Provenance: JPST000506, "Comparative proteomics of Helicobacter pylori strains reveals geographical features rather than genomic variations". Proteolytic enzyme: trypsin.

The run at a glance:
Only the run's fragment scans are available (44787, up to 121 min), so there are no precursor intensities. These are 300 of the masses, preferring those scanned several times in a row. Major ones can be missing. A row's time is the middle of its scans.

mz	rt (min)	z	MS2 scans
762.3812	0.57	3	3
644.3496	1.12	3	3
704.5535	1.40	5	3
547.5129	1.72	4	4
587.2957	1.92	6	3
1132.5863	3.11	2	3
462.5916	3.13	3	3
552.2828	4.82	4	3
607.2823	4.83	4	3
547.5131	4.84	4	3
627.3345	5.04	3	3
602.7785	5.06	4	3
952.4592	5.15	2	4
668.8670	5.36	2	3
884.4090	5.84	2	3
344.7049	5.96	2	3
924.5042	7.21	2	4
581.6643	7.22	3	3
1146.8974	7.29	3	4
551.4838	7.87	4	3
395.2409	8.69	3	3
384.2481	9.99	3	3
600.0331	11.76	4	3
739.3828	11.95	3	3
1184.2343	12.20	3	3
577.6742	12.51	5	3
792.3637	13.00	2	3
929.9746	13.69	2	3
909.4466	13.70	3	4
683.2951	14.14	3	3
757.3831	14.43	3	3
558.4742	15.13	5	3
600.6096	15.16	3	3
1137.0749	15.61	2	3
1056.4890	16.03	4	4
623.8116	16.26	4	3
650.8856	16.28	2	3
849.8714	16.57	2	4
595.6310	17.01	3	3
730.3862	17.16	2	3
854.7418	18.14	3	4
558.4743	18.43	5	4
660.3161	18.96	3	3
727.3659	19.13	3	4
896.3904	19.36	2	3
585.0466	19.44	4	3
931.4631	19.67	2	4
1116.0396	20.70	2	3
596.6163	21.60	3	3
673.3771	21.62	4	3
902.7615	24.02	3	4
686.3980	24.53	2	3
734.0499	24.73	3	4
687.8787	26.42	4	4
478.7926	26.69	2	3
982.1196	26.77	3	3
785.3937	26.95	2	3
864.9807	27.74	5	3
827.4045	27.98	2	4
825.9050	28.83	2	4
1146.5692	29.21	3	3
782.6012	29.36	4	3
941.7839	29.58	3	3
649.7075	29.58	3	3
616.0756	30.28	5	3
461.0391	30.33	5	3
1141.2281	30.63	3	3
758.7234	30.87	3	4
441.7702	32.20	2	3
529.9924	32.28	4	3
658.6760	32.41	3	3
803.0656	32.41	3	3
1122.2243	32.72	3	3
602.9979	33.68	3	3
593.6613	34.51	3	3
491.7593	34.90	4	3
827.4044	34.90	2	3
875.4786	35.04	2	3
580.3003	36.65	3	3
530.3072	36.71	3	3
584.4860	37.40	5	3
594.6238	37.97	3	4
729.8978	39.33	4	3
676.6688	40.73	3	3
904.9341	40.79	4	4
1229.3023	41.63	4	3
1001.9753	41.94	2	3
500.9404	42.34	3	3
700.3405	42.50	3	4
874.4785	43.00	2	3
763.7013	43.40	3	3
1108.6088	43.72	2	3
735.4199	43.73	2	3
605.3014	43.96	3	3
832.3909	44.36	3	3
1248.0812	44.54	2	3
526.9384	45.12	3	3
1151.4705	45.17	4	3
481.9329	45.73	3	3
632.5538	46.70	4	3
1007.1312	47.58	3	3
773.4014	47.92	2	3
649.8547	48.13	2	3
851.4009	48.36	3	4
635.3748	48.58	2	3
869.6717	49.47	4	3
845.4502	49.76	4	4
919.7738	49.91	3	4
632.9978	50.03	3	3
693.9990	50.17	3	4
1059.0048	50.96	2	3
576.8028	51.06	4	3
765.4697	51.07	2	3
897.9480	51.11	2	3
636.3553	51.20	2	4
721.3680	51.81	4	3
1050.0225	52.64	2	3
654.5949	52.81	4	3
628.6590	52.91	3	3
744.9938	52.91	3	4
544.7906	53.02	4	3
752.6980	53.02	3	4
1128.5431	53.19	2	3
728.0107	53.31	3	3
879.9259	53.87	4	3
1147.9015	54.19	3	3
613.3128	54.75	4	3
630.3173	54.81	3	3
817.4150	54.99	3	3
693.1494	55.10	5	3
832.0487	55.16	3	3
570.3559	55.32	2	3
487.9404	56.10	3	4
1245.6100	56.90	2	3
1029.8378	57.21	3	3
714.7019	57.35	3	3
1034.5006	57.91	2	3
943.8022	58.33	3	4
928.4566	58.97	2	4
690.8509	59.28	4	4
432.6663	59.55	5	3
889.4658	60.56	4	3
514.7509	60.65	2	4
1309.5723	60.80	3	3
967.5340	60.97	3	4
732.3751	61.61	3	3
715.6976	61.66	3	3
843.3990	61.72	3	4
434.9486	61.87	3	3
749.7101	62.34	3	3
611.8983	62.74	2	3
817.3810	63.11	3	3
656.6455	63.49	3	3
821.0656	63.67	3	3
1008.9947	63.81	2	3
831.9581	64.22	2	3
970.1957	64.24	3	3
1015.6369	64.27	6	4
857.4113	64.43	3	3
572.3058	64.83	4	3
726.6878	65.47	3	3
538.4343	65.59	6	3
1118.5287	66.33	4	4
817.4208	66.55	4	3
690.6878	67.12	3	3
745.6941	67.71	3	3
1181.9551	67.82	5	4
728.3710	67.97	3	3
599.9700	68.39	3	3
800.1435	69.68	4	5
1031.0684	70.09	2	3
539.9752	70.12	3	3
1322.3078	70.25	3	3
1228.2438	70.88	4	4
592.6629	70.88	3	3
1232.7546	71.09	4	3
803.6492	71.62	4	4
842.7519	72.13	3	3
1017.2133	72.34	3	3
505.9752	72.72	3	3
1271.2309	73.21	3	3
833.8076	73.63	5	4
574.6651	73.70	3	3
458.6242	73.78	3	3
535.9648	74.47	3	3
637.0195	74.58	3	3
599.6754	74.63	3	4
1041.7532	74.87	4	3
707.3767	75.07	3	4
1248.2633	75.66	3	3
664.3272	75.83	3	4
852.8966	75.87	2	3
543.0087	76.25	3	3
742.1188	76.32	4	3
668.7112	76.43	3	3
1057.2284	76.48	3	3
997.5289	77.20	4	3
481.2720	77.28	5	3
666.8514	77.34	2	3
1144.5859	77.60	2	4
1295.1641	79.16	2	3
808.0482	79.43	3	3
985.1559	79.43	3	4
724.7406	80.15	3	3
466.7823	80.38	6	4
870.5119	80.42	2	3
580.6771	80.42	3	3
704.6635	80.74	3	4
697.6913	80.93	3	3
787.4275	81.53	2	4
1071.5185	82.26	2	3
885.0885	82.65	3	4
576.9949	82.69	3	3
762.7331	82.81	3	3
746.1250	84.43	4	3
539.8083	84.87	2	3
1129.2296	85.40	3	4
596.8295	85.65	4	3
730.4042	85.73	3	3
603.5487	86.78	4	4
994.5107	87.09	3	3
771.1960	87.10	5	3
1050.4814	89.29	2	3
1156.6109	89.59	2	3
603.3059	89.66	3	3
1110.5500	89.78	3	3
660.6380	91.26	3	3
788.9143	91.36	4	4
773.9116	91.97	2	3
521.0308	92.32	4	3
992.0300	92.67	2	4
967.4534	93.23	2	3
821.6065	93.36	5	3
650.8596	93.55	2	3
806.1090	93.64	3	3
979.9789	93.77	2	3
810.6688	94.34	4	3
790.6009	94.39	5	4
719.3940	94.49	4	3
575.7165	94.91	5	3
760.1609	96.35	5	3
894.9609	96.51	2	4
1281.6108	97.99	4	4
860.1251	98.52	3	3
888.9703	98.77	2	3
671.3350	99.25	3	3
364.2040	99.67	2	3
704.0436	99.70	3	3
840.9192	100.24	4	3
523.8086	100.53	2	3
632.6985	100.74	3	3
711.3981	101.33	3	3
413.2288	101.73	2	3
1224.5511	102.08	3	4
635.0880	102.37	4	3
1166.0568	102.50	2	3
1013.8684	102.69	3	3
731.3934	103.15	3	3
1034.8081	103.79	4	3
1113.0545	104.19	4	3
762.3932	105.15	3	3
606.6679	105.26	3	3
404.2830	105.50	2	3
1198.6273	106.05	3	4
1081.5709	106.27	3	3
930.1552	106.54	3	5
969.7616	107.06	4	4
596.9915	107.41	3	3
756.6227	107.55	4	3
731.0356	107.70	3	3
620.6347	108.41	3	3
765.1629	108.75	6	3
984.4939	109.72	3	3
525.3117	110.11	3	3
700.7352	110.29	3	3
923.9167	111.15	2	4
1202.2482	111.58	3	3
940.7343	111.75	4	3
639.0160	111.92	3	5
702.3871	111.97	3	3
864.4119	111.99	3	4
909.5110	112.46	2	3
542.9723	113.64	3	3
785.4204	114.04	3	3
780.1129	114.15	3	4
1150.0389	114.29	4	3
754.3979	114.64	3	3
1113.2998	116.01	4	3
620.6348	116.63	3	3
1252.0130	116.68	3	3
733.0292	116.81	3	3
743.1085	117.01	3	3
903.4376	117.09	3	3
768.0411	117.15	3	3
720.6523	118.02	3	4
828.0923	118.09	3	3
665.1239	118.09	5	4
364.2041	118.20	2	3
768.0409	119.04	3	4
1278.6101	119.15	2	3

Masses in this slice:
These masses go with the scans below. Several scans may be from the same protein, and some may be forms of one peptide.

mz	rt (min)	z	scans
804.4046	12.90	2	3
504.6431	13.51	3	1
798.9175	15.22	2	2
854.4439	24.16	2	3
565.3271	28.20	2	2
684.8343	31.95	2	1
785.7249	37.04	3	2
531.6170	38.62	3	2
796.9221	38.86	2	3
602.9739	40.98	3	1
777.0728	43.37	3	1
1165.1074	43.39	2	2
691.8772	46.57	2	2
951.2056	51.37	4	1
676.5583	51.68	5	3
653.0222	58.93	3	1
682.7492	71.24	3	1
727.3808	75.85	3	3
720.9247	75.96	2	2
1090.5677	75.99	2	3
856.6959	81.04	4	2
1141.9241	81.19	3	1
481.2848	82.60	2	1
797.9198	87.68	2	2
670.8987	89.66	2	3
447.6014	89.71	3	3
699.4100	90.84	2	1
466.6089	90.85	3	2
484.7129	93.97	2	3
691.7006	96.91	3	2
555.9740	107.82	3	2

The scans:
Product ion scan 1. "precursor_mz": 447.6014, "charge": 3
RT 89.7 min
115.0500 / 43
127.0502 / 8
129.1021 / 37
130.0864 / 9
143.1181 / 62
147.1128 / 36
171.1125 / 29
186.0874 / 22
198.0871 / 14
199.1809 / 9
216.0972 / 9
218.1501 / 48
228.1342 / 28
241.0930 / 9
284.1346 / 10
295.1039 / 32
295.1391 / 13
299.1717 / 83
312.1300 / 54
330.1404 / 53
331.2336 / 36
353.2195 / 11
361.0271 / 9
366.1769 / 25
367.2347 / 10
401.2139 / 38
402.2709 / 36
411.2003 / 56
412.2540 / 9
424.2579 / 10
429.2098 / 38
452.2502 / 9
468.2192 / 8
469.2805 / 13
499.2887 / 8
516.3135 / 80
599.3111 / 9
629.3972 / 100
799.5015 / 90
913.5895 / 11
Proposed peptides: {"GGGSAVIGLLNALAK": "99%"}
Fragment assignments:
115.0500 b2
129.1021 y1-H2O
130.0864 y1-NH3
143.1181 int. AV-CO
147.1128 y1
171.1125 int. AV
186.0874 int. NA
198.0871 int. GSA-H2O
216.0972 int. GSA
218.1501 y2
228.1342 int. LN
241.0930 b4-H2O
299.1717 int. LNA
312.1300 b5-H2O
330.1404 b5
331.2336 y3
401.2139 a6
402.2709 y4
411.2003 b6-H2O
412.2540 int. LLNA
429.2098 b6
499.2887 y5-NH3
516.3135 y5
599.3111 b8
629.3972 y6
799.5015 y8

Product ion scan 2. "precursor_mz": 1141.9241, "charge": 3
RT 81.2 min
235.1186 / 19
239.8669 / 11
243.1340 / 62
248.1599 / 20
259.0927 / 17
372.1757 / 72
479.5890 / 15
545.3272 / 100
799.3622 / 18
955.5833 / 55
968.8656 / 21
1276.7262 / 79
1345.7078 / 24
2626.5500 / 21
Proposed peptides: {"IEEVGAANFFGITHDNAFITPHSPSILPSITK": "60%"}
Fragment assignments:
235.1186 int. PH
243.1340 b2
248.1599 y2
259.0927 int. EE
372.1757 b3
545.3272 y5
955.5833 y9
1276.7262 y12

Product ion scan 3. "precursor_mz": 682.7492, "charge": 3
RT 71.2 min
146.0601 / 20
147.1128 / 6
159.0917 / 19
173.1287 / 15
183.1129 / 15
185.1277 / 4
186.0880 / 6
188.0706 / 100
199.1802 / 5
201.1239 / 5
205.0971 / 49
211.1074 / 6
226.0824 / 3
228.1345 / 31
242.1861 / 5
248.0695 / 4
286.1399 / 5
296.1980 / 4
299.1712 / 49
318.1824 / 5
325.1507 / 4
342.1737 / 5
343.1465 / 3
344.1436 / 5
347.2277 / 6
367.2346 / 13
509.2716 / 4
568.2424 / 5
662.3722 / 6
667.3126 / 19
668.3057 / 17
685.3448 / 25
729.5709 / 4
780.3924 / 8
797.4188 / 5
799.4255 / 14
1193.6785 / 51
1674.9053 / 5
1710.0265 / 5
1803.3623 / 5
Proposed peptides: {"INALLSLKPALLHSLDSLK": "90%"}
Fragment assignments:
147.1128 y1
211.1074 b2-NH3
228.1345 b2
242.1861 y2-H2O
299.1712 b3
347.2277 y3
662.3722 y6
799.4255 y7
1193.6785 y11

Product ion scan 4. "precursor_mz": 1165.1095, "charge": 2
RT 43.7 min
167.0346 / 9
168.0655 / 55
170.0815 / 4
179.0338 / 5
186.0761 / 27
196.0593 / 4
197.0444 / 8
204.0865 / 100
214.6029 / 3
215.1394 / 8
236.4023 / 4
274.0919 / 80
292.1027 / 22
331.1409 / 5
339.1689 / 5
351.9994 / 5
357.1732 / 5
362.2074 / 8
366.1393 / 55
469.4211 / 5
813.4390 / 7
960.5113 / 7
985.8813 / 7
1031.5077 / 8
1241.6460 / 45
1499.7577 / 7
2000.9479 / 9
Proposed peptides: {"TLFINELEQPLNSEQQNLAK": "90%"}
Fragment assignments:
215.1394 b2
362.2074 b3
813.4390 b7-H2O
960.5113 b8
1031.5077 y9
1241.6460 y11
1499.7577 b13

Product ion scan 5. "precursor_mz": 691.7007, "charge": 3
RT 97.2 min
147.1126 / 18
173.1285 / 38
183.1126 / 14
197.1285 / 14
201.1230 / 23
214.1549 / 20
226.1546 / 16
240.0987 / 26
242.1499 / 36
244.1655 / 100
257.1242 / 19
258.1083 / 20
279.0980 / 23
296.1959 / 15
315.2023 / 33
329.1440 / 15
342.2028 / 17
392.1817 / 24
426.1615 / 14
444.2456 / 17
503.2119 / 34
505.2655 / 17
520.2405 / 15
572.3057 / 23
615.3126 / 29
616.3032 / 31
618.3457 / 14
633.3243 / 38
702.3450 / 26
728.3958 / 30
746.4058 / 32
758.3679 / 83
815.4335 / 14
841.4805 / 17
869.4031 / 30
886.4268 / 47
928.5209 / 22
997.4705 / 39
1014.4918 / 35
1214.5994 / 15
Proposed peptides: {"QLYDLLLSIQQGEQEAPK": "99%"}
Fragment assignments:
147.1126 y1
173.1285 int. LS-CO
183.1126 int. LS-H2O
201.1230 int. LS
214.1549 a2
226.1546 y2-H2O
240.0987 int. EQ-H2O
242.1499 b2
244.1655 y2
257.1242 int. QQ
258.1083 int. EQ
279.0980 int. YD
315.2023 y3
329.1440 int. QEA
342.2028 int. DLL
392.1817 int. LYD
444.2456 y4
503.2119 b4-NH3
505.2655 int. LYDL
520.2405 b4
572.3057 y5
615.3126 b5-H2O
616.3032 b5-NH3
633.3243 b5
728.3958 b6-H2O
746.4058 b6
758.3679 y7
841.4805 b7-H2O
869.4031 y8-NH3
886.4268 y8
928.5209 b8-H2O
1014.4918 y9
1214.5994 y11

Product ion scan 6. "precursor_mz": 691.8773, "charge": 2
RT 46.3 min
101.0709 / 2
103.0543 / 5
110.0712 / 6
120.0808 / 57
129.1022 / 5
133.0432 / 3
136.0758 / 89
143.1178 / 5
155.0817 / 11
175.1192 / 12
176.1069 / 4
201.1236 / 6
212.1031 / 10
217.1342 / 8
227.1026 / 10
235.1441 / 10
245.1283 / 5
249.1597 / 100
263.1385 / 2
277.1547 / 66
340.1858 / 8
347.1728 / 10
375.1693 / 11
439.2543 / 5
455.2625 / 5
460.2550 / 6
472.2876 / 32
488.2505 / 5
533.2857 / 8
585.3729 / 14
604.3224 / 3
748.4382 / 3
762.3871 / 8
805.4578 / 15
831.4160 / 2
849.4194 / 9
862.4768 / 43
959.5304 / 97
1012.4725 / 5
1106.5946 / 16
Proposed peptides: {"YIFPGGYLPSLR": "99%"}
Fragment assignments:
120.0808 imm(F)
136.0758 imm(Y)
155.0817 int. PG
175.1192 y1
201.1236 int. SL
212.1031 int. PGG
217.1342 int. FP-CO
245.1283 int. FP
249.1597 a2
277.1547 b2
375.1693 int. PGGY
455.2625 y4-NH3
472.2876 y4
488.2505 int. PGGYL
585.3729 y5
748.4382 y6
805.4578 y7
862.4768 y8
959.5304 y9
1106.5946 y10

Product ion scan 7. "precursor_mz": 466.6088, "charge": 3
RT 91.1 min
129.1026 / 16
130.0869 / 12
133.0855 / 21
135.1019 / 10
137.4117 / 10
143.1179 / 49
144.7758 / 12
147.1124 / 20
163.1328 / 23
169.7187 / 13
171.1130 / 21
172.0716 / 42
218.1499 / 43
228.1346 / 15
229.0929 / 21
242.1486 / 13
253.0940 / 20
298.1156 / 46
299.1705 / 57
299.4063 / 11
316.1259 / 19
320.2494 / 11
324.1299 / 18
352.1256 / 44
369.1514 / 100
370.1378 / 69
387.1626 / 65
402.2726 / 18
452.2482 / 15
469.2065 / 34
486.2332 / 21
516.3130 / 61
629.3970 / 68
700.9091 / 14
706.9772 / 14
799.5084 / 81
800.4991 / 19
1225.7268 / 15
Relative to scan 1, the neutral mass is about 57.02 Da heavier. Recurring here: scan 1's y1, y2, y4, y5, y6 and y8. Moved by the same mass: that scan's b2 to 172.0716, b5 to 387.1626, b6 to 486.2332.
Proposed peptides: {"[+57.0215]-GGGSAVIGLLNALAK": "75%"}
Fragment assignments:
129.1026 y1-H2O
130.0869 y1-NH3
143.1179 int. AV-CO
147.1124 y1
171.1130 int. AV
172.0716 b2
218.1499 y2
228.1346 int. LN
229.0929 b3
298.1156 b4-H2O
299.1705 int. LNA
316.1259 b4
369.1514 b5-H2O
387.1626 b5
402.2726 y4
486.2332 b6
516.3130 y5
629.3970 y6
799.5084 y8
800.4991 y8 iso1

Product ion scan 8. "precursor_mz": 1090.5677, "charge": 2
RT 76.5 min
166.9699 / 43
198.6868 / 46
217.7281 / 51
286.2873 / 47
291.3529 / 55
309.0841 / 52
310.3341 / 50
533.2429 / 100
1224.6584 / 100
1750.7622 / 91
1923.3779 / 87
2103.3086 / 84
Proposed peptides: {"ESVLEEAVVALELHKPC[+57.0215]EK": "60%"}
Fragment assignments:
533.2429 y4
1224.6584 y10

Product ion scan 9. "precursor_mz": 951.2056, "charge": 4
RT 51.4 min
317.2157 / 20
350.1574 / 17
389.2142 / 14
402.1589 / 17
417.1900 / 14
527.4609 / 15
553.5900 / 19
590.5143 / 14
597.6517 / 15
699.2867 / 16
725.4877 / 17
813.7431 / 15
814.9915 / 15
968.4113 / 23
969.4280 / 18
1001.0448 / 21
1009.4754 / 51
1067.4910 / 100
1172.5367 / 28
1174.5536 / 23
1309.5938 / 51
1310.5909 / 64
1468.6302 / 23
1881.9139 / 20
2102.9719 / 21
Proposed peptides: {"NGSWSHGELVSENALQISEGSPVLHYGQAC[+57.0215]FEGLK with an M+1 precursor": "60%"}
Fragment assignments:
317.2157 y3
402.1589 int. SENA
699.2867 b13++
968.4113 b9
969.4280 b9 iso1
1009.4754 y9
1067.4910 b10
1172.5367 y10
1309.5938 y11
1310.5909 y11 iso1
1468.6302 b14

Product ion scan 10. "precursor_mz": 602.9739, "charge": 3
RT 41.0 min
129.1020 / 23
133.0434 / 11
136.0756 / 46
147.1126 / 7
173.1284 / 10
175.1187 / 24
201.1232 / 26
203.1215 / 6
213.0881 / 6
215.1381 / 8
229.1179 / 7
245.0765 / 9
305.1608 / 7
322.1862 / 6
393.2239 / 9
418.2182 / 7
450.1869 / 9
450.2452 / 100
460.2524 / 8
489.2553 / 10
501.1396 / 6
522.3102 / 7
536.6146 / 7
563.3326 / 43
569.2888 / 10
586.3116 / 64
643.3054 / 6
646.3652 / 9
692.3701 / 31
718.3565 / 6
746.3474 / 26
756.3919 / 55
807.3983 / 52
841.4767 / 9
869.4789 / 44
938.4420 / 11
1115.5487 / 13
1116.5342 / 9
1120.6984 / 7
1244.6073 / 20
Proposed peptides: {"VEEREILMDELGAFR": "99%"}
Fragment assignments:
175.1187 y1
201.1232 a2
229.1179 b2
245.0765 int. DE
305.1608 y2-NH3
322.1862 y2
393.2239 y3
450.2452 y4
563.3326 y5
643.3054 b5
692.3701 y6
756.3919 b6
807.3983 y7
841.4767 a7
869.4789 b7
938.4420 y8
1115.5487 b9
1116.5342 b9 iso1

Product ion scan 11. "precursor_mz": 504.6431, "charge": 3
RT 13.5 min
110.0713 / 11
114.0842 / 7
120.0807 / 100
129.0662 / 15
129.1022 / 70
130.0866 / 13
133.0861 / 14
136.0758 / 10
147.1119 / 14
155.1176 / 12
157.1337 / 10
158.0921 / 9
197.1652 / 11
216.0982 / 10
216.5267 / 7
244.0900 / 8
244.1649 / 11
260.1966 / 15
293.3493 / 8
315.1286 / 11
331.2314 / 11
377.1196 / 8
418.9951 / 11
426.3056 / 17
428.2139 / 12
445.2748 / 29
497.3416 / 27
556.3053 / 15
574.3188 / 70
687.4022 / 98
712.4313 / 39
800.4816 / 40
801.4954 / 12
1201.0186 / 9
Proposed peptides: {"KIALASQLLENALK": "99%"}
Fragment assignments:
129.1022 y1-H2O
130.0866 y1-NH3
147.1119 y1
216.0982 int. SQ
244.0900 int. EN
260.1966 y2
315.1286 int. ENA
331.2314 y3
426.3056 b4
428.2139 int. LENA
445.2748 y4
497.3416 b5
556.3053 y5-H2O
574.3188 y5
687.4022 y6
712.4313 b7
800.4816 y7
801.4954 y7 iso1

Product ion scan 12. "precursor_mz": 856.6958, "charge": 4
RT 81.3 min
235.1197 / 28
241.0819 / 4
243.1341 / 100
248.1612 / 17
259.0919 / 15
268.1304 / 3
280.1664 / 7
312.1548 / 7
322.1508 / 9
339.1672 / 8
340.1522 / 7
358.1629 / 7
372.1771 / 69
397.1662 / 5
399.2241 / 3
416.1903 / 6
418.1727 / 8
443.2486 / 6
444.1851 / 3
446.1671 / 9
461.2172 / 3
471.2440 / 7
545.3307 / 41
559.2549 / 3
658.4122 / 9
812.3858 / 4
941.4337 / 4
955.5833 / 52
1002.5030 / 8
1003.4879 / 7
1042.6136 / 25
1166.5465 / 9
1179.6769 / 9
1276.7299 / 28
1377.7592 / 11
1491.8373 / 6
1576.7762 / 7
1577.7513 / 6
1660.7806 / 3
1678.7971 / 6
Proposed peptides: {"IEEVGAANFFGITHDNAFITPHSPSILPSITK": "90%"}
Fragment assignments:
235.1197 int. PH
241.0819 int. EE-H2O
243.1341 b2
248.1612 y2
259.0919 int. EE
322.1508 int. PHS
340.1522 int. EEV-H2O
358.1629 int. EEV
372.1771 b3
399.2241 int. PSIT
443.2486 a4
471.2440 b4
545.3307 y5
658.4122 y6
955.5833 y9
1042.6136 y10
1179.6769 y11
1276.7299 y12
1377.7592 y13

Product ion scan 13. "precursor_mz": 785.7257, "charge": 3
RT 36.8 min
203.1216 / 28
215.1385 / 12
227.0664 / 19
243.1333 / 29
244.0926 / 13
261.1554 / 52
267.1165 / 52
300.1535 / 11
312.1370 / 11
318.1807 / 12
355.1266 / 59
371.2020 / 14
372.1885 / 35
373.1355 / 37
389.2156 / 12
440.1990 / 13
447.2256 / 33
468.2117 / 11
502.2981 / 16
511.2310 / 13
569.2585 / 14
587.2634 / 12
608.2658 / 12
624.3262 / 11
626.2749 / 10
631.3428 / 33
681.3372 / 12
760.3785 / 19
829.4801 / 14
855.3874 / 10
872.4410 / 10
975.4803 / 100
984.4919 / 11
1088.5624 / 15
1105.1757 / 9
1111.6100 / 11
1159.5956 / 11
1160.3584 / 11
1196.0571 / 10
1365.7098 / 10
Proposed peptides: not identified

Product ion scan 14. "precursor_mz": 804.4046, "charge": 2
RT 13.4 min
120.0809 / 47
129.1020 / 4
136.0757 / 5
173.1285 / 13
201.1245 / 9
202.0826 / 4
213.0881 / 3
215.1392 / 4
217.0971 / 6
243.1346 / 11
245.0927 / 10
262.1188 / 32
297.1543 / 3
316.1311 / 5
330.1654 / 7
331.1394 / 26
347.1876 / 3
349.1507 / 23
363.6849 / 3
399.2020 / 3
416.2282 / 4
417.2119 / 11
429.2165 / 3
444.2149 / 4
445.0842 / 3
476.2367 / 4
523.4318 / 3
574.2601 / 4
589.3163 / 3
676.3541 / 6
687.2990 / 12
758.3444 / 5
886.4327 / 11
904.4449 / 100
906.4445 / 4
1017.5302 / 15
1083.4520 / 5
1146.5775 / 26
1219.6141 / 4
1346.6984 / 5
Proposed peptides: {"FNSIEIPMSLEEAK": "99%"}
Fragment assignments:
120.0809 imm(F)
129.1020 y1-H2O
201.1245 y2-NH3
202.0826 int. NS
215.1392 int. IE-CO
243.1346 int. IE
245.0927 b2-NH3
262.1188 b2
316.1311 int. PMS
330.1654 y3-NH3
331.1394 b3-H2O
347.1876 y3
349.1507 b3
429.2165 int. IPMS
444.2149 int. NSIE
476.2367 y4
574.2601 b5-NH3
589.3163 y5
676.3541 y6
687.2990 int. PMSLEE
886.4327 y8-H2O
904.4449 y8
1017.5302 y9
1146.5775 y10
1346.6984 y12

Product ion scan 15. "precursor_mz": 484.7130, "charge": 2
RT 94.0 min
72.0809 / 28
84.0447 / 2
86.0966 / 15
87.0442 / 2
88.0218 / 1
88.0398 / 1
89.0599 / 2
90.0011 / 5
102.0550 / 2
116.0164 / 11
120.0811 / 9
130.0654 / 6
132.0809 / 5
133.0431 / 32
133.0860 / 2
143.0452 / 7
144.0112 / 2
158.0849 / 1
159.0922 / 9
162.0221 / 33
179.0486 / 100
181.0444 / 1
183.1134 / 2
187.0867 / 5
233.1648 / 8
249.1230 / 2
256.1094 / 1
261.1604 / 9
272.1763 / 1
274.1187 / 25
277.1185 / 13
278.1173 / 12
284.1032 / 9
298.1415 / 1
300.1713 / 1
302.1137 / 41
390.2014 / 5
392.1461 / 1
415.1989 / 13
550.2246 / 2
Proposed peptides: {"DWIFEVC[+57.0215]": "99%"}
Fragment assignments:
72.0809 imm(V)
84.0447 imm(E-H2O)
86.0966 imm(L/I)
88.0398 a1
102.0550 imm(E)
120.0811 imm(F)
133.0431 imm(C(cam))
159.0922 imm(W)
179.0486 y1
233.1648 int. IF-CO
249.1230 int. FE-CO
261.1604 int. IF
272.1763 int. WI-CO
274.1187 a2
277.1185 int. FE
278.1173 y2
284.1032 b2-H2O
300.1713 int. WI
302.1137 b2
390.2014 int. IFE
415.1989 b3

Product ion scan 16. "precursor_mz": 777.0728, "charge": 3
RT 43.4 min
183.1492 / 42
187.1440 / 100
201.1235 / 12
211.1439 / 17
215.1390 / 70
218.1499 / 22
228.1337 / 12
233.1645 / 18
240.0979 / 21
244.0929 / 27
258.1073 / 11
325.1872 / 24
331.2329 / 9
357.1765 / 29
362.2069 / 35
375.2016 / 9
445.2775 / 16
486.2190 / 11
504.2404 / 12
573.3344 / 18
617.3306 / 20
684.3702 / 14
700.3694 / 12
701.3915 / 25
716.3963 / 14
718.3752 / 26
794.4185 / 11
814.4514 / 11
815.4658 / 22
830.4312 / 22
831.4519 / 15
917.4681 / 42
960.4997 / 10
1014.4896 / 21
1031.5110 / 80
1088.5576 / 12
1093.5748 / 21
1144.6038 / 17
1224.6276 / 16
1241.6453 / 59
Same neutral mass as scan 4, in a different charge state and at about the same time. Shared peaks include that scan's b2, b3, b8, y9 and y11.
Proposed peptides: {"TLFINELEQPLNSEQQNLAK": "99%"}
Fragment assignments:
183.1492 int. PL-CO
187.1440 a2
201.1235 y2-NH3
211.1439 int. PL
215.1390 b2
218.1499 y2
228.1337 int. IN
240.0979 int. EQ-H2O
244.0929 int. NE
258.1073 int. EQ
325.1872 int. PLN
331.2329 y3
357.1765 int. INE
362.2069 b3
375.2016 int. FIN
445.2775 y4
486.2190 int. NELE
504.2404 int. FINE
573.3344 y5
684.3702 y6-NH3
700.3694 b6-H2O
701.3915 y6
718.3752 b6
830.4312 y7
831.4519 b7
917.4681 y8
960.4997 b8
1014.4896 y9-NH3
1031.5110 y9
1088.5576 b9
1144.6038 y10
1224.6276 y11-NH3
1241.6453 y11

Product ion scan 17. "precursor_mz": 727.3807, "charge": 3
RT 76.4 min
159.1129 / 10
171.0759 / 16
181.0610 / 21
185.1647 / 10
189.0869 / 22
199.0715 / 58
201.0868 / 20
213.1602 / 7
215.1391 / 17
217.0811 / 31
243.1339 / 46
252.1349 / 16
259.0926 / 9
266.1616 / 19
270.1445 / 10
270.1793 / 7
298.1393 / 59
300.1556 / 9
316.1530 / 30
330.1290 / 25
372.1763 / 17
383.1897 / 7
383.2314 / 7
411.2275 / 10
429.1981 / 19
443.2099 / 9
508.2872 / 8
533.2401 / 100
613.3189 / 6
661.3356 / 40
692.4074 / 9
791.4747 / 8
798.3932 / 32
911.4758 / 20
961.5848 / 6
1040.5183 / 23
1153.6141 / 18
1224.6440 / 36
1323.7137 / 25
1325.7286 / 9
Proposed peptides: {"ESVLEEAVVALELHKPC[+57.0215]EK": "99%"}
Fragment assignments:
185.1647 int. VL-CO
189.0869 a2
199.0715 b2-H2O
201.0868 int. EA
213.1602 int. VL
215.1391 int. LE-CO
217.0811 b2
243.1339 int. LE
259.0926 int. EE
266.1616 int. HK
270.1793 int. AVV
298.1393 b3-H2O
300.1556 int. EAV
316.1530 b3
330.1290 int. EEA
372.1763 int. LEE
411.2275 b4-H2O
429.1981 int. EEAV
443.2099 int. LEEA
508.2872 int. ELHK
533.2401 y4
661.3356 y5
798.3932 y6
911.4758 y7
1040.5183 y8
1153.6141 y9
1224.6440 y10
1323.7137 y11

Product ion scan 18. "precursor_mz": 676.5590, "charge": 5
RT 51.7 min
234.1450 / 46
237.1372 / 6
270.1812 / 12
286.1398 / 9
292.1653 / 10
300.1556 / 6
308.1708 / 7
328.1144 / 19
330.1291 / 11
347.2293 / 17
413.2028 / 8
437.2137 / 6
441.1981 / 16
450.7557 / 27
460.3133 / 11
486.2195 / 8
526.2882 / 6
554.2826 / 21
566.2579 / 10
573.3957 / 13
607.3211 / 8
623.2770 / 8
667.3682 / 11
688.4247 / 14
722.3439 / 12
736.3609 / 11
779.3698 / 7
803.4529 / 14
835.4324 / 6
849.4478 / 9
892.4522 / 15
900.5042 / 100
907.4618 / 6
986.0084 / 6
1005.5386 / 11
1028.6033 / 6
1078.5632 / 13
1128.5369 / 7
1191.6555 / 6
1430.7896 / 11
Proposed peptides: unidentified

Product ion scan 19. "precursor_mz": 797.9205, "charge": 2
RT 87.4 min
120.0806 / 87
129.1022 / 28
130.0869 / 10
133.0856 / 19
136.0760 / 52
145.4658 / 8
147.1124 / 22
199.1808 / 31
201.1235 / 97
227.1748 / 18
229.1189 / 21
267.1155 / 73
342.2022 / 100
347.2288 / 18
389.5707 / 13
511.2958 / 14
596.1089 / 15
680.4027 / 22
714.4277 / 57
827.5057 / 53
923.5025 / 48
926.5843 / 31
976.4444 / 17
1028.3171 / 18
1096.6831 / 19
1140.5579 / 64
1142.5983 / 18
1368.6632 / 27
Proposed peptides: {"LLDIGC[+57.0215]GWGYLSIK": "99%"}
Fragment assignments:
129.1022 y1-H2O
130.0869 y1-NH3
136.0760 imm(Y)
147.1124 y1
199.1808 a2
201.1235 int. LS
227.1748 b2
229.1189 int. LD
342.2022 b3
347.2288 y3
680.4027 y6
923.5025 y8
1140.5579 y10
1368.6632 y12

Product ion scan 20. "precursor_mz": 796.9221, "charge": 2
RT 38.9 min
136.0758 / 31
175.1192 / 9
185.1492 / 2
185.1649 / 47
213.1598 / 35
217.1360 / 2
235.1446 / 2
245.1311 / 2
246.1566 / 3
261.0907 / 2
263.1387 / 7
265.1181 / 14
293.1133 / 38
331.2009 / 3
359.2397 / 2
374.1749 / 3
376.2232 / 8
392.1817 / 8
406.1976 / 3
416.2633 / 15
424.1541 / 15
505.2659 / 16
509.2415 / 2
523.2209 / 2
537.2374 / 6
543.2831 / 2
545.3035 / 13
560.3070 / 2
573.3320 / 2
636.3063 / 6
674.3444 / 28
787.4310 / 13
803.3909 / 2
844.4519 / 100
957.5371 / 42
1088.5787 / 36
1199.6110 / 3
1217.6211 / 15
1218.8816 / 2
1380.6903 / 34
Proposed peptides: {"IVYEMLGIEEGLAR": "99%"}
Fragment assignments:
136.0758 imm(Y)
175.1192 y1
185.1649 a2
213.1598 b2
217.1360 int. ML-CO
235.1446 int. VY-CO
245.1311 int. ML
246.1566 y2
261.0907 int. EM
263.1387 int. VY
265.1181 int. YE-CO
293.1133 int. YE
359.2397 y3
374.1749 int. EML
376.2232 b3
392.1817 int. VYE
416.2633 y4
424.1541 int. YEM
505.2659 b4
523.2209 int. VYEM
537.2374 int. YEML
545.3035 y5
636.3063 b5
674.3444 y6
787.4310 y7
844.4519 y8
957.5371 y9
1088.5787 y10
1199.6110 y11-H2O
1217.6211 y11
1380.6903 y12

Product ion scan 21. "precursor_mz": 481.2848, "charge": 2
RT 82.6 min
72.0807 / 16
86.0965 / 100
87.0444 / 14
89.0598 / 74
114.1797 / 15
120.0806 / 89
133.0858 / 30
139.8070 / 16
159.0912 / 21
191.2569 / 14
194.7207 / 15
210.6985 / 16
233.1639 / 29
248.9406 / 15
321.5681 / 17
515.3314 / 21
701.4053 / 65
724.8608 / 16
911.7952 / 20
Proposed peptides: {"FLWGLLGR": "45%", "FLWGILGR": "45%"}
Leucine and isoleucine cannot be told apart here.
Fragment assignments for the leading candidate:
86.0965 imm(L/I)
120.0806 imm(F)
159.0912 imm(W)
233.1639 a2
515.3314 y5
701.4053 y6

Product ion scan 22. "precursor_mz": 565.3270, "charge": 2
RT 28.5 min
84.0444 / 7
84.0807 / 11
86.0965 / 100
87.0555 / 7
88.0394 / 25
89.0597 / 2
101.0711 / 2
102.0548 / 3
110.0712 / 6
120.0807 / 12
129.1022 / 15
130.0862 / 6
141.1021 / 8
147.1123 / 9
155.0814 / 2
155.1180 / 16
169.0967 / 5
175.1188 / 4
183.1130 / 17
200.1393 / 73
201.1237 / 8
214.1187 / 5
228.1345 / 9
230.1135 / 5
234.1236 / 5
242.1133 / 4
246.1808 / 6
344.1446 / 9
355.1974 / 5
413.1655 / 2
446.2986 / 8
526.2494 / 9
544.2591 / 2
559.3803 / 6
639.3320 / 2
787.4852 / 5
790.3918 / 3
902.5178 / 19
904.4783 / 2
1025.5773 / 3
Proposed peptides: {"NIDDIISIVK": "99%"}
Fragment assignments:
84.0807 imm(K-NH3)
86.0965 imm(L/I)
87.0555 a1
88.0394 imm(D)
129.1022 y1-H2O
130.0862 y1-NH3
147.1123 y1
183.1130 int. IS-H2O
200.1393 a2
201.1237 int. IS
228.1345 b2
246.1808 y2
344.1446 int. IDD
446.2986 y4
559.3803 y5
787.4852 y7
902.5178 y8

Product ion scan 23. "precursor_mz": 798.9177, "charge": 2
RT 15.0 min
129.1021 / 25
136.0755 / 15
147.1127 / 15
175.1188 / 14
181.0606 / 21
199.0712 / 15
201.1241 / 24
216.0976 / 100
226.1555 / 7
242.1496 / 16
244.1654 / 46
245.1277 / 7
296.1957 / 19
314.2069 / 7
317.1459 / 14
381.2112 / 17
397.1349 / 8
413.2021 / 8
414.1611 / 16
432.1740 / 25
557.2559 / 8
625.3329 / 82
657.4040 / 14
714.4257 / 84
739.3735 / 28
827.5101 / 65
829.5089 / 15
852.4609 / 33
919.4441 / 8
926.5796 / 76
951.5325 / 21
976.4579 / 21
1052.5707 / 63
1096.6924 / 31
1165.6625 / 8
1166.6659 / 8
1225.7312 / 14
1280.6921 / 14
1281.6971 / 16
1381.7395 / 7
Proposed peptides: {"SQTDITVLNPFYAK": "99%"}
Fragment assignments:
129.1021 y1-H2O
136.0755 imm(Y)
147.1127 y1
199.0712 b2-NH3
201.1241 y2-NH3
216.0976 b2
245.1277 int. PF
296.1957 int. ITV-H2O
314.2069 int. ITV
317.1459 b3
381.2112 y3
414.1611 b4-H2O
432.1740 b4
625.3329 y5
739.3735 y6
852.4609 y7
951.5325 y8
1052.5707 y9
1165.6625 y10
1166.6659 y10 iso1
1280.6921 y11
1281.6971 y11 iso1
1381.7395 y12

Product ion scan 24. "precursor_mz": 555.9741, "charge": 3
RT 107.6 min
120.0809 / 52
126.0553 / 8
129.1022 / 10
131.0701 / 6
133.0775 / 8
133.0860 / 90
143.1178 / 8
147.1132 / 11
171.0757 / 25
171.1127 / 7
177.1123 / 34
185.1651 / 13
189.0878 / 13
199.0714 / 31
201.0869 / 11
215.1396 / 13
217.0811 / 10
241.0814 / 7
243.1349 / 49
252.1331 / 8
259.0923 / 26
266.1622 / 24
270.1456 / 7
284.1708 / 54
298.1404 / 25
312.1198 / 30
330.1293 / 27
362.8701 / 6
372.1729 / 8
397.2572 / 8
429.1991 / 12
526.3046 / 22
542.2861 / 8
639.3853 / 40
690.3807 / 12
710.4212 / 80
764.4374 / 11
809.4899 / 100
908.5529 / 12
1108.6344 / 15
Compared with scan 17, the neutral mass is about 514.22 Da lighter. Recurring here: scan 17's b2. Moved by the same mass: scan 17's y5 to 147.1132 (y1 here), y6 to 284.1708 (y2 here), y7 to 397.2572 (y3 here), y8 to 526.3046 (y4 here), y9 to 639.3853 (y5 here).
Proposed peptides: {"ESVLEEAVVALELHK": "99%"}
Fragment assignments:
129.1022 y1-H2O
143.1178 int. AV-CO
147.1132 y1
171.1127 int. AV
189.0878 a2
199.0714 b2-H2O
201.0869 int. EA
215.1396 int. LE-CO
217.0811 b2
241.0814 int. EE-H2O
243.1349 int. LE
259.0923 int. EE
266.1622 y2-H2O
284.1708 y2
298.1404 b3-H2O
312.1198 int. EEA-H2O
330.1293 int. EEA
372.1729 int. LEE
397.2572 y3
429.1991 int. EEAV
526.3046 y4
639.3853 y5
710.4212 y6
809.4899 y7
908.5529 y8
1108.6344 y10

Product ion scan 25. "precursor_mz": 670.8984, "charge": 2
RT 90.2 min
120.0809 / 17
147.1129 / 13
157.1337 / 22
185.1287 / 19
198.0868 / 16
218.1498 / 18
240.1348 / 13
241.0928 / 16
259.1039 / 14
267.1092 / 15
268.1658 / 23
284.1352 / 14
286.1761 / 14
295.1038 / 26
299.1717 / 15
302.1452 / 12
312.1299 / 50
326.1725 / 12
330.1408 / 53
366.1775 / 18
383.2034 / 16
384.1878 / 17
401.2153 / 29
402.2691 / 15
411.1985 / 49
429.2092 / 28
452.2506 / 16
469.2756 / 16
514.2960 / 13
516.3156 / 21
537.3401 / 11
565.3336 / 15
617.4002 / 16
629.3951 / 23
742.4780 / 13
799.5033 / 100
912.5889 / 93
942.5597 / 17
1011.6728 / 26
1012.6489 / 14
Same neutral mass as scan 1, at another charge and at about the same time. Shared peaks include that scan's b5, b6, y1, y2, y4, y5, y6 and y8.
Proposed peptides: {"GGGSAVIGLLNALAK": "99%"}
Fragment assignments:
147.1129 y1
157.1337 int. AL-CO
185.1287 int. AL
218.1498 y2
241.0928 b4-H2O
259.1039 b4
299.1717 int. LNA
302.1452 a5
312.1299 b5-H2O
330.1408 b5
401.2153 a6
402.2691 y4
411.1985 b6-H2O
429.2092 b6
516.3156 y5
629.3951 y6
742.4780 y7
799.5033 y8
912.5889 y9

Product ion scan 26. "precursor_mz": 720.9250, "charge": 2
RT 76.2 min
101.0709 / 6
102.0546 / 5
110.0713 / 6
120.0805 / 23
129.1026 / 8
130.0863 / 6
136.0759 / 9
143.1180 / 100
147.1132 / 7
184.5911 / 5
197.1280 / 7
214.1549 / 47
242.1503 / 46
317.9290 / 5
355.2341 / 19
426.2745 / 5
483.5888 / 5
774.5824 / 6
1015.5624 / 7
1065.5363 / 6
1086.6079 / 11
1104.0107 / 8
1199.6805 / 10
Proposed peptides: {"[+57.0215]-IALASQLLENALK": "35%"}
Fragment assignments:
101.0709 imm(Q)
102.0546 imm(E)
129.1026 y1-H2O
130.0863 y1-NH3
143.1180 a1
147.1132 y1
214.1549 a2
242.1503 b2
355.2341 b3
426.2745 b4
1015.5624 y9
1086.6079 y10
1199.6805 y11

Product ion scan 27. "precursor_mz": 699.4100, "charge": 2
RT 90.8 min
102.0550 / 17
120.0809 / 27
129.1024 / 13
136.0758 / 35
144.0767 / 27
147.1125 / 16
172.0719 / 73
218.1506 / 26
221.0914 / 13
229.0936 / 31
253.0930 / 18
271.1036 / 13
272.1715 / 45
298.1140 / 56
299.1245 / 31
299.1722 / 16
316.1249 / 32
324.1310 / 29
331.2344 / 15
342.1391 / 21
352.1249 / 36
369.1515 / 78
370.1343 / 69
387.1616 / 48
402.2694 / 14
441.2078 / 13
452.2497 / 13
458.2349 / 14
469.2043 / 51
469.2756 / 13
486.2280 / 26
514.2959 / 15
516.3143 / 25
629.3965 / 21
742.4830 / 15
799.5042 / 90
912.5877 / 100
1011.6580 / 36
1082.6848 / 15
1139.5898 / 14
Compared with scan 1, the neutral mass is about 57.02 Da heavier. The peaks in common include scan 1's y1, y2, y3, y4, y5, y6 and y8. Shifted by that mass: that scan's b2 to 172.0719, b5 to 387.1616, b6 to 486.2280.
Proposed peptides: {"[+57.0215]-GGGSAVIGLLNALAK": "70%"}
Fragment assignments:
129.1024 y1-H2O
144.0767 a2
147.1125 y1
172.0719 b2
218.1506 y2
229.0936 b3
298.1140 b4-H2O
299.1722 int. LNA
316.1249 b4
331.2344 y3
369.1515 b5-H2O
387.1616 b5
402.2694 y4
458.2349 a6
486.2280 b6
516.3143 y5
629.3965 y6
742.4830 y7
799.5042 y8
912.5877 y9
1011.6580 y10
1082.6848 y11

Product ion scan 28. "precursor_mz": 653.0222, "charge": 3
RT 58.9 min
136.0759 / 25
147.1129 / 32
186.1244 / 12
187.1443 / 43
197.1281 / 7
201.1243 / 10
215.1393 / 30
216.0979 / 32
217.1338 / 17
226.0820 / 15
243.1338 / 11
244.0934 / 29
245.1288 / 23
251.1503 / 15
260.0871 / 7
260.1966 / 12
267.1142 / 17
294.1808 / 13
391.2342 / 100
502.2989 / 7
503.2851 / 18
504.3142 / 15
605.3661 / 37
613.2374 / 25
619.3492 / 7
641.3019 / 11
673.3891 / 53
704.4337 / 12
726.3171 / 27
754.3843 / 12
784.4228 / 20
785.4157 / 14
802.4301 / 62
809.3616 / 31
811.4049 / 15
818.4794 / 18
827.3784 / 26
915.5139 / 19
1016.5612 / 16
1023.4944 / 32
Proposed peptides: {"NEFLHLGLSGANVTLPFK": "99%"}
Fragment assignments:
147.1129 y1
216.0979 a2
226.0820 b2-H2O
244.0934 b2
294.1808 y2
391.2342 y3
504.3142 y4
605.3661 y5
641.3019 b5
704.4337 y6
754.3843 b6
811.4049 b7
818.4794 y7
Further peaks fit a co-eluting peptide: SMQHEITLTIEGLNELK (3+, m/z 652.68): y2 260.1966, y4 503.2851, b5 613.2374, y6 673.3891, b6 726.3171, y7 802.4301, b7 827.3784, y8 915.5139, y9 1016.5612

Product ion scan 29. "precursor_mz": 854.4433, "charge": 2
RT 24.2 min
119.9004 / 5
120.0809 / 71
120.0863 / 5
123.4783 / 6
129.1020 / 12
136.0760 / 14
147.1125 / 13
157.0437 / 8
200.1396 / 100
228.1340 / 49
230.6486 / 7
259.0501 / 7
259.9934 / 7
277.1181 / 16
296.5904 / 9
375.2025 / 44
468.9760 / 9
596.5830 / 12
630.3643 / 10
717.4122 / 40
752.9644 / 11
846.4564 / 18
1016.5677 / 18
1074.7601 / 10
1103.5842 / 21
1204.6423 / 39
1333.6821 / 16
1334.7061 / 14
Proposed peptides: {"NLFETSGLESGELLAK": "99%"}
Fragment assignments:
120.0809 imm(F)
129.1020 y1-H2O
147.1125 y1
200.1396 a2
228.1340 b2
277.1181 int. FE
375.2025 b3
717.4122 y7
846.4564 y8
1016.5677 y10
1103.5842 y11
1204.6423 y12
1333.6821 y13
1334.7061 y13 iso1

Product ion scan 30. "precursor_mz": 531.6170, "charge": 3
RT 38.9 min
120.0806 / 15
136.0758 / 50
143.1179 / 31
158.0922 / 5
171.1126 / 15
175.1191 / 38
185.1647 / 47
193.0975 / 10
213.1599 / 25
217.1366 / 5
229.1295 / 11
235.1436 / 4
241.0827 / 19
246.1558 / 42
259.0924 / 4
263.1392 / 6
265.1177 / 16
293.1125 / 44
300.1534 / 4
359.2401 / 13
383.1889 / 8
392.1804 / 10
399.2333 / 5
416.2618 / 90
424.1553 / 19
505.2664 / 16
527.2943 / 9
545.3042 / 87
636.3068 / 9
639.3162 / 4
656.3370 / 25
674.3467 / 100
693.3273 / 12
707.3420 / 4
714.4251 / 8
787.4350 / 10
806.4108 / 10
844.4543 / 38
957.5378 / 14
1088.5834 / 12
Same neutral mass as scan 20, at another charge and at about the same time. The peaks in common include that scan's y3, y4, y5, y6, y7, y8, y9 and y10.
Proposed peptides: {"IVYEMLGIEEGLAR": "99%"}
Fragment assignments:
136.0758 imm(Y)
143.1179 int. LG-CO
158.0922 y1-NH3
171.1126 int. LG
175.1191 y1
185.1647 a2
213.1599 b2
229.1295 y2-NH3
235.1436 int. VY-CO
241.0827 int. EE-H2O
246.1558 y2
259.0924 int. EE
263.1392 int. VY
265.1177 int. YE-CO
293.1125 int. YE
300.1534 int. GIE
359.2401 y3
392.1804 int. VYE
399.2333 y4-NH3
416.2618 y4
424.1553 int. YEM
505.2664 b4
527.2943 y5-H2O
545.3042 y5
636.3068 b5
656.3370 y6-H2O
674.3467 y6
787.4350 y7
806.4108 b7
844.4543 y8
957.5378 y9
1088.5834 y10

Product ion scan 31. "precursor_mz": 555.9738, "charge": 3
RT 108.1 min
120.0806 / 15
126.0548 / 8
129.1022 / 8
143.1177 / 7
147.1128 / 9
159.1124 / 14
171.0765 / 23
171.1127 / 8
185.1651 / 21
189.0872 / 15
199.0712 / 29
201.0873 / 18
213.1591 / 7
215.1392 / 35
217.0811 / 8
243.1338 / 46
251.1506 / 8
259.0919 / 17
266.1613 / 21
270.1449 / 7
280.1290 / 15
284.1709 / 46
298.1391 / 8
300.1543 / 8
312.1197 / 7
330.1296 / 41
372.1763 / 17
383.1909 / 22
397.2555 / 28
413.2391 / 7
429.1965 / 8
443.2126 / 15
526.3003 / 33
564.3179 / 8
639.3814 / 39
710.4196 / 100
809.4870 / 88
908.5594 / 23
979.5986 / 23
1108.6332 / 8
Same precursor as scan 24. Shared peaks include that scan's y2, y3, y4, y5, y6, y7, y8 and y10.
Proposed peptides: {"ESVLEEAVVALELHK": "99%"}
Fragment assignments:
129.1022 y1-H2O
143.1177 int. AV-CO
147.1128 y1
171.1127 int. AV
185.1651 int. VL-CO
189.0872 a2
199.0712 b2-H2O
201.0873 int. EA
213.1591 int. VL
215.1392 int. LE-CO
217.0811 b2
243.1338 int. LE
251.1506 int. LH
259.0919 int. EE
266.1613 y2-H2O
284.1709 y2
298.1391 b3-H2O
300.1543 int. EAV
312.1197 int. EEA-H2O
330.1296 int. EEA
372.1763 int. LEE
397.2555 y3
413.2391 int. VALE
429.1965 int. EEAV
443.2126 int. LEEA
526.3003 y4
639.3814 y5
710.4196 y6
809.4870 y7
908.5594 y8
979.5986 y9
1108.6332 y10

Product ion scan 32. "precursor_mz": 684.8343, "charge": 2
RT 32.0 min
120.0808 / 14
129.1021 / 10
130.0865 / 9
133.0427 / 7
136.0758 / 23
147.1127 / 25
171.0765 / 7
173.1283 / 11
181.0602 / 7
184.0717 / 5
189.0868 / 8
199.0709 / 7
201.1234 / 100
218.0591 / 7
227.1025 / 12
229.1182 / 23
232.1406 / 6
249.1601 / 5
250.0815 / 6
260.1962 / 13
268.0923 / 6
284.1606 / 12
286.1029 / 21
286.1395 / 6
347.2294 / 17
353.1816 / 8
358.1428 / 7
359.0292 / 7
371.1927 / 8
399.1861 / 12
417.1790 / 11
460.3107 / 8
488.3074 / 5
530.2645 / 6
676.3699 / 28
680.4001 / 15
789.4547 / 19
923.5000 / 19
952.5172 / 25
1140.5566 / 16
Relative to scan 19, this peptide measures about 226.17 Da lighter. The peaks in common include scan 19's y1, y3, y6, y8 and y10.
Proposed peptides: {"DIGC[+57.0215]GWGYLSIK": "99%"}
Fragment assignments:
129.1021 y1-H2O
130.0865 y1-NH3
133.0427 imm(C(cam))
136.0758 imm(Y)
147.1127 y1
201.1234 a2
218.0591 int. GC[+57.0215]
229.1182 b2
260.1962 y2
286.1395 b3
347.2294 y3
460.3107 y4
680.4001 y6
923.5000 y8
1140.5566 y10

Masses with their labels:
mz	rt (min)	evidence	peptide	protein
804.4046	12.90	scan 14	FNSIEIPMSLEEAK	a variant or close relative of Tellurite resistance TerB family protein (A0AB36S2M9)
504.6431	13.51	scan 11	KIALASQLLENALK	Tellurite resistance TerB family protein (A0AB36S2M9)
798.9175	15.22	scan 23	SQTDITVLNPFYAK	Outer membrane beta-barrel protein HofF (A0AB36S448)
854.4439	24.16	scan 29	NLFETSGLESGELLAK	pepA
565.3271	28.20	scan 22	NIDDIISIVK	DUF262 domain-containing protein (A0A6F8ESV2)
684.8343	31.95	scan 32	DIGC[+57.0215]GWGYLSIK	Class I SAM-dependent methyltransferase (A0A1Q4NI19)
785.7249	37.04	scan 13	unassigned	-
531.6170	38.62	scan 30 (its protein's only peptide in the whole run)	IVYEMLGIEEGLAR	rplP (rests on one peptide)
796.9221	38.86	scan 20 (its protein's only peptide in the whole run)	IVYEMLGIEEGLAR	rplP (rests on one peptide)
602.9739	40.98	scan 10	VEEREILMDELGAFR	ilvE
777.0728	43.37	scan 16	TLFINELEQPLNSEQQNLAK	a variant or close relative of Tellurite resistance TerB family protein (A0AB36S2M9)
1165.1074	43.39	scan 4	TLFINELEQPLNSEQQNLAK	a variant or close relative of Tellurite resistance TerB family protein (A0AB36S2M9)
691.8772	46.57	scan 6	YIFPGGYLPSLR	Class I SAM-dependent methyltransferase (A0A1Q4NI19)
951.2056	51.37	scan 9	NGSWSHGELVSENALQISEGSPVLHYGQAC[+57.0215]FEGLK with an M+1 precursor (uncertain)	ilvE, if the peptide is right
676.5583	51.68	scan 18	unassigned	-
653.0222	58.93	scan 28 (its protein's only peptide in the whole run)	NEFLHLGLSGANVTLPFK	aroE (rests on one peptide)
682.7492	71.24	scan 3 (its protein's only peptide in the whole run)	INALLSLKPALLHSLDSLK	Pyridoxal phosphate homeostasis protein (A0A7K1P0Z5) (or a close relative) (rests on one peptide)
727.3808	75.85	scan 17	ESVLEEAVVALELHKPC[+57.0215]EK	a variant or close relative of pepA
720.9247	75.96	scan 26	[+57.0215]-IALASQLLENALK (only a guess)	Tellurite resistance TerB family protein (A0AB36S2M9), if the peptide is right
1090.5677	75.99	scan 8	ESVLEEAVVALELHKPC[+57.0215]EK (uncertain)	a variant or close relative of pepA, if the peptide is right
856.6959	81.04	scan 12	IEEVGAANFFGITHDNAFITPHSPSILPSITK	ilvE
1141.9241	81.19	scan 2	IEEVGAANFFGITHDNAFITPHSPSILPSITK (uncertain)	ilvE, if the peptide is right
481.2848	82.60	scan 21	FLWGLLGR (I or L uncertain)	Outer membrane beta-barrel protein HofF (A0AB36S448)
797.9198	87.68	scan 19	LLDIGC[+57.0215]GWGYLSIK	Class I SAM-dependent methyltransferase (A0A1Q4NI19)
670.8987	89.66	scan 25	GGGSAVIGLLNALAK	pepA
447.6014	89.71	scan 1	GGGSAVIGLLNALAK	pepA
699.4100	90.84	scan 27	[+57.0215]-GGGSAVIGLLNALAK (uncertain)	pepA, if the peptide is right
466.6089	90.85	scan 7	[+57.0215]-GGGSAVIGLLNALAK (uncertain)	pepA, if the peptide is right
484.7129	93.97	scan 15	DWIFEVC[+57.0215]	ilvE
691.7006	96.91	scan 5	QLYDLLLSIQQGEQEAPK	ilvE
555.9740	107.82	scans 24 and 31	ESVLEEAVVALELHK	a variant or close relative of pepA

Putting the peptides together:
- Scans 1, 17, 24, 25, 29 and 31: 4 peptides of Cytosol aminopeptidase (pepA, O25294) or of its close relatives. Scans 7, 8 and 27 may belong here too.
- Scans 4, 11, 14 and 16: 3 peptides of Tellurite resistance TerB family protein (BB468_01560, A0AB36S2M9) or of its close relatives. Scan 26 may belong here too.
- Scans 5, 10, 12 and 15: 4 peptides of Branched-chain-amino-acid aminotransferase (ilvE, A0ABD7CEI6). These scans cover residues 221-252, 267-281 and 316-340 of its 340 residues. Scans 2 and 9 may belong here too.
- Scans 6, 19 and 32: 3 peptides of Class I SAM-dependent methyltransferase (F7218_06015, A0A1Q4NI19). These scans cover residues 165-178 and 284-295 of its 389 residues.
- Scans 21 and 23: 2 peptides of Outer membrane beta-barrel protein HofF (BB468_00840, A0AB36S448). These scans cover residues 315-328 and 421-428 of its 499 residues.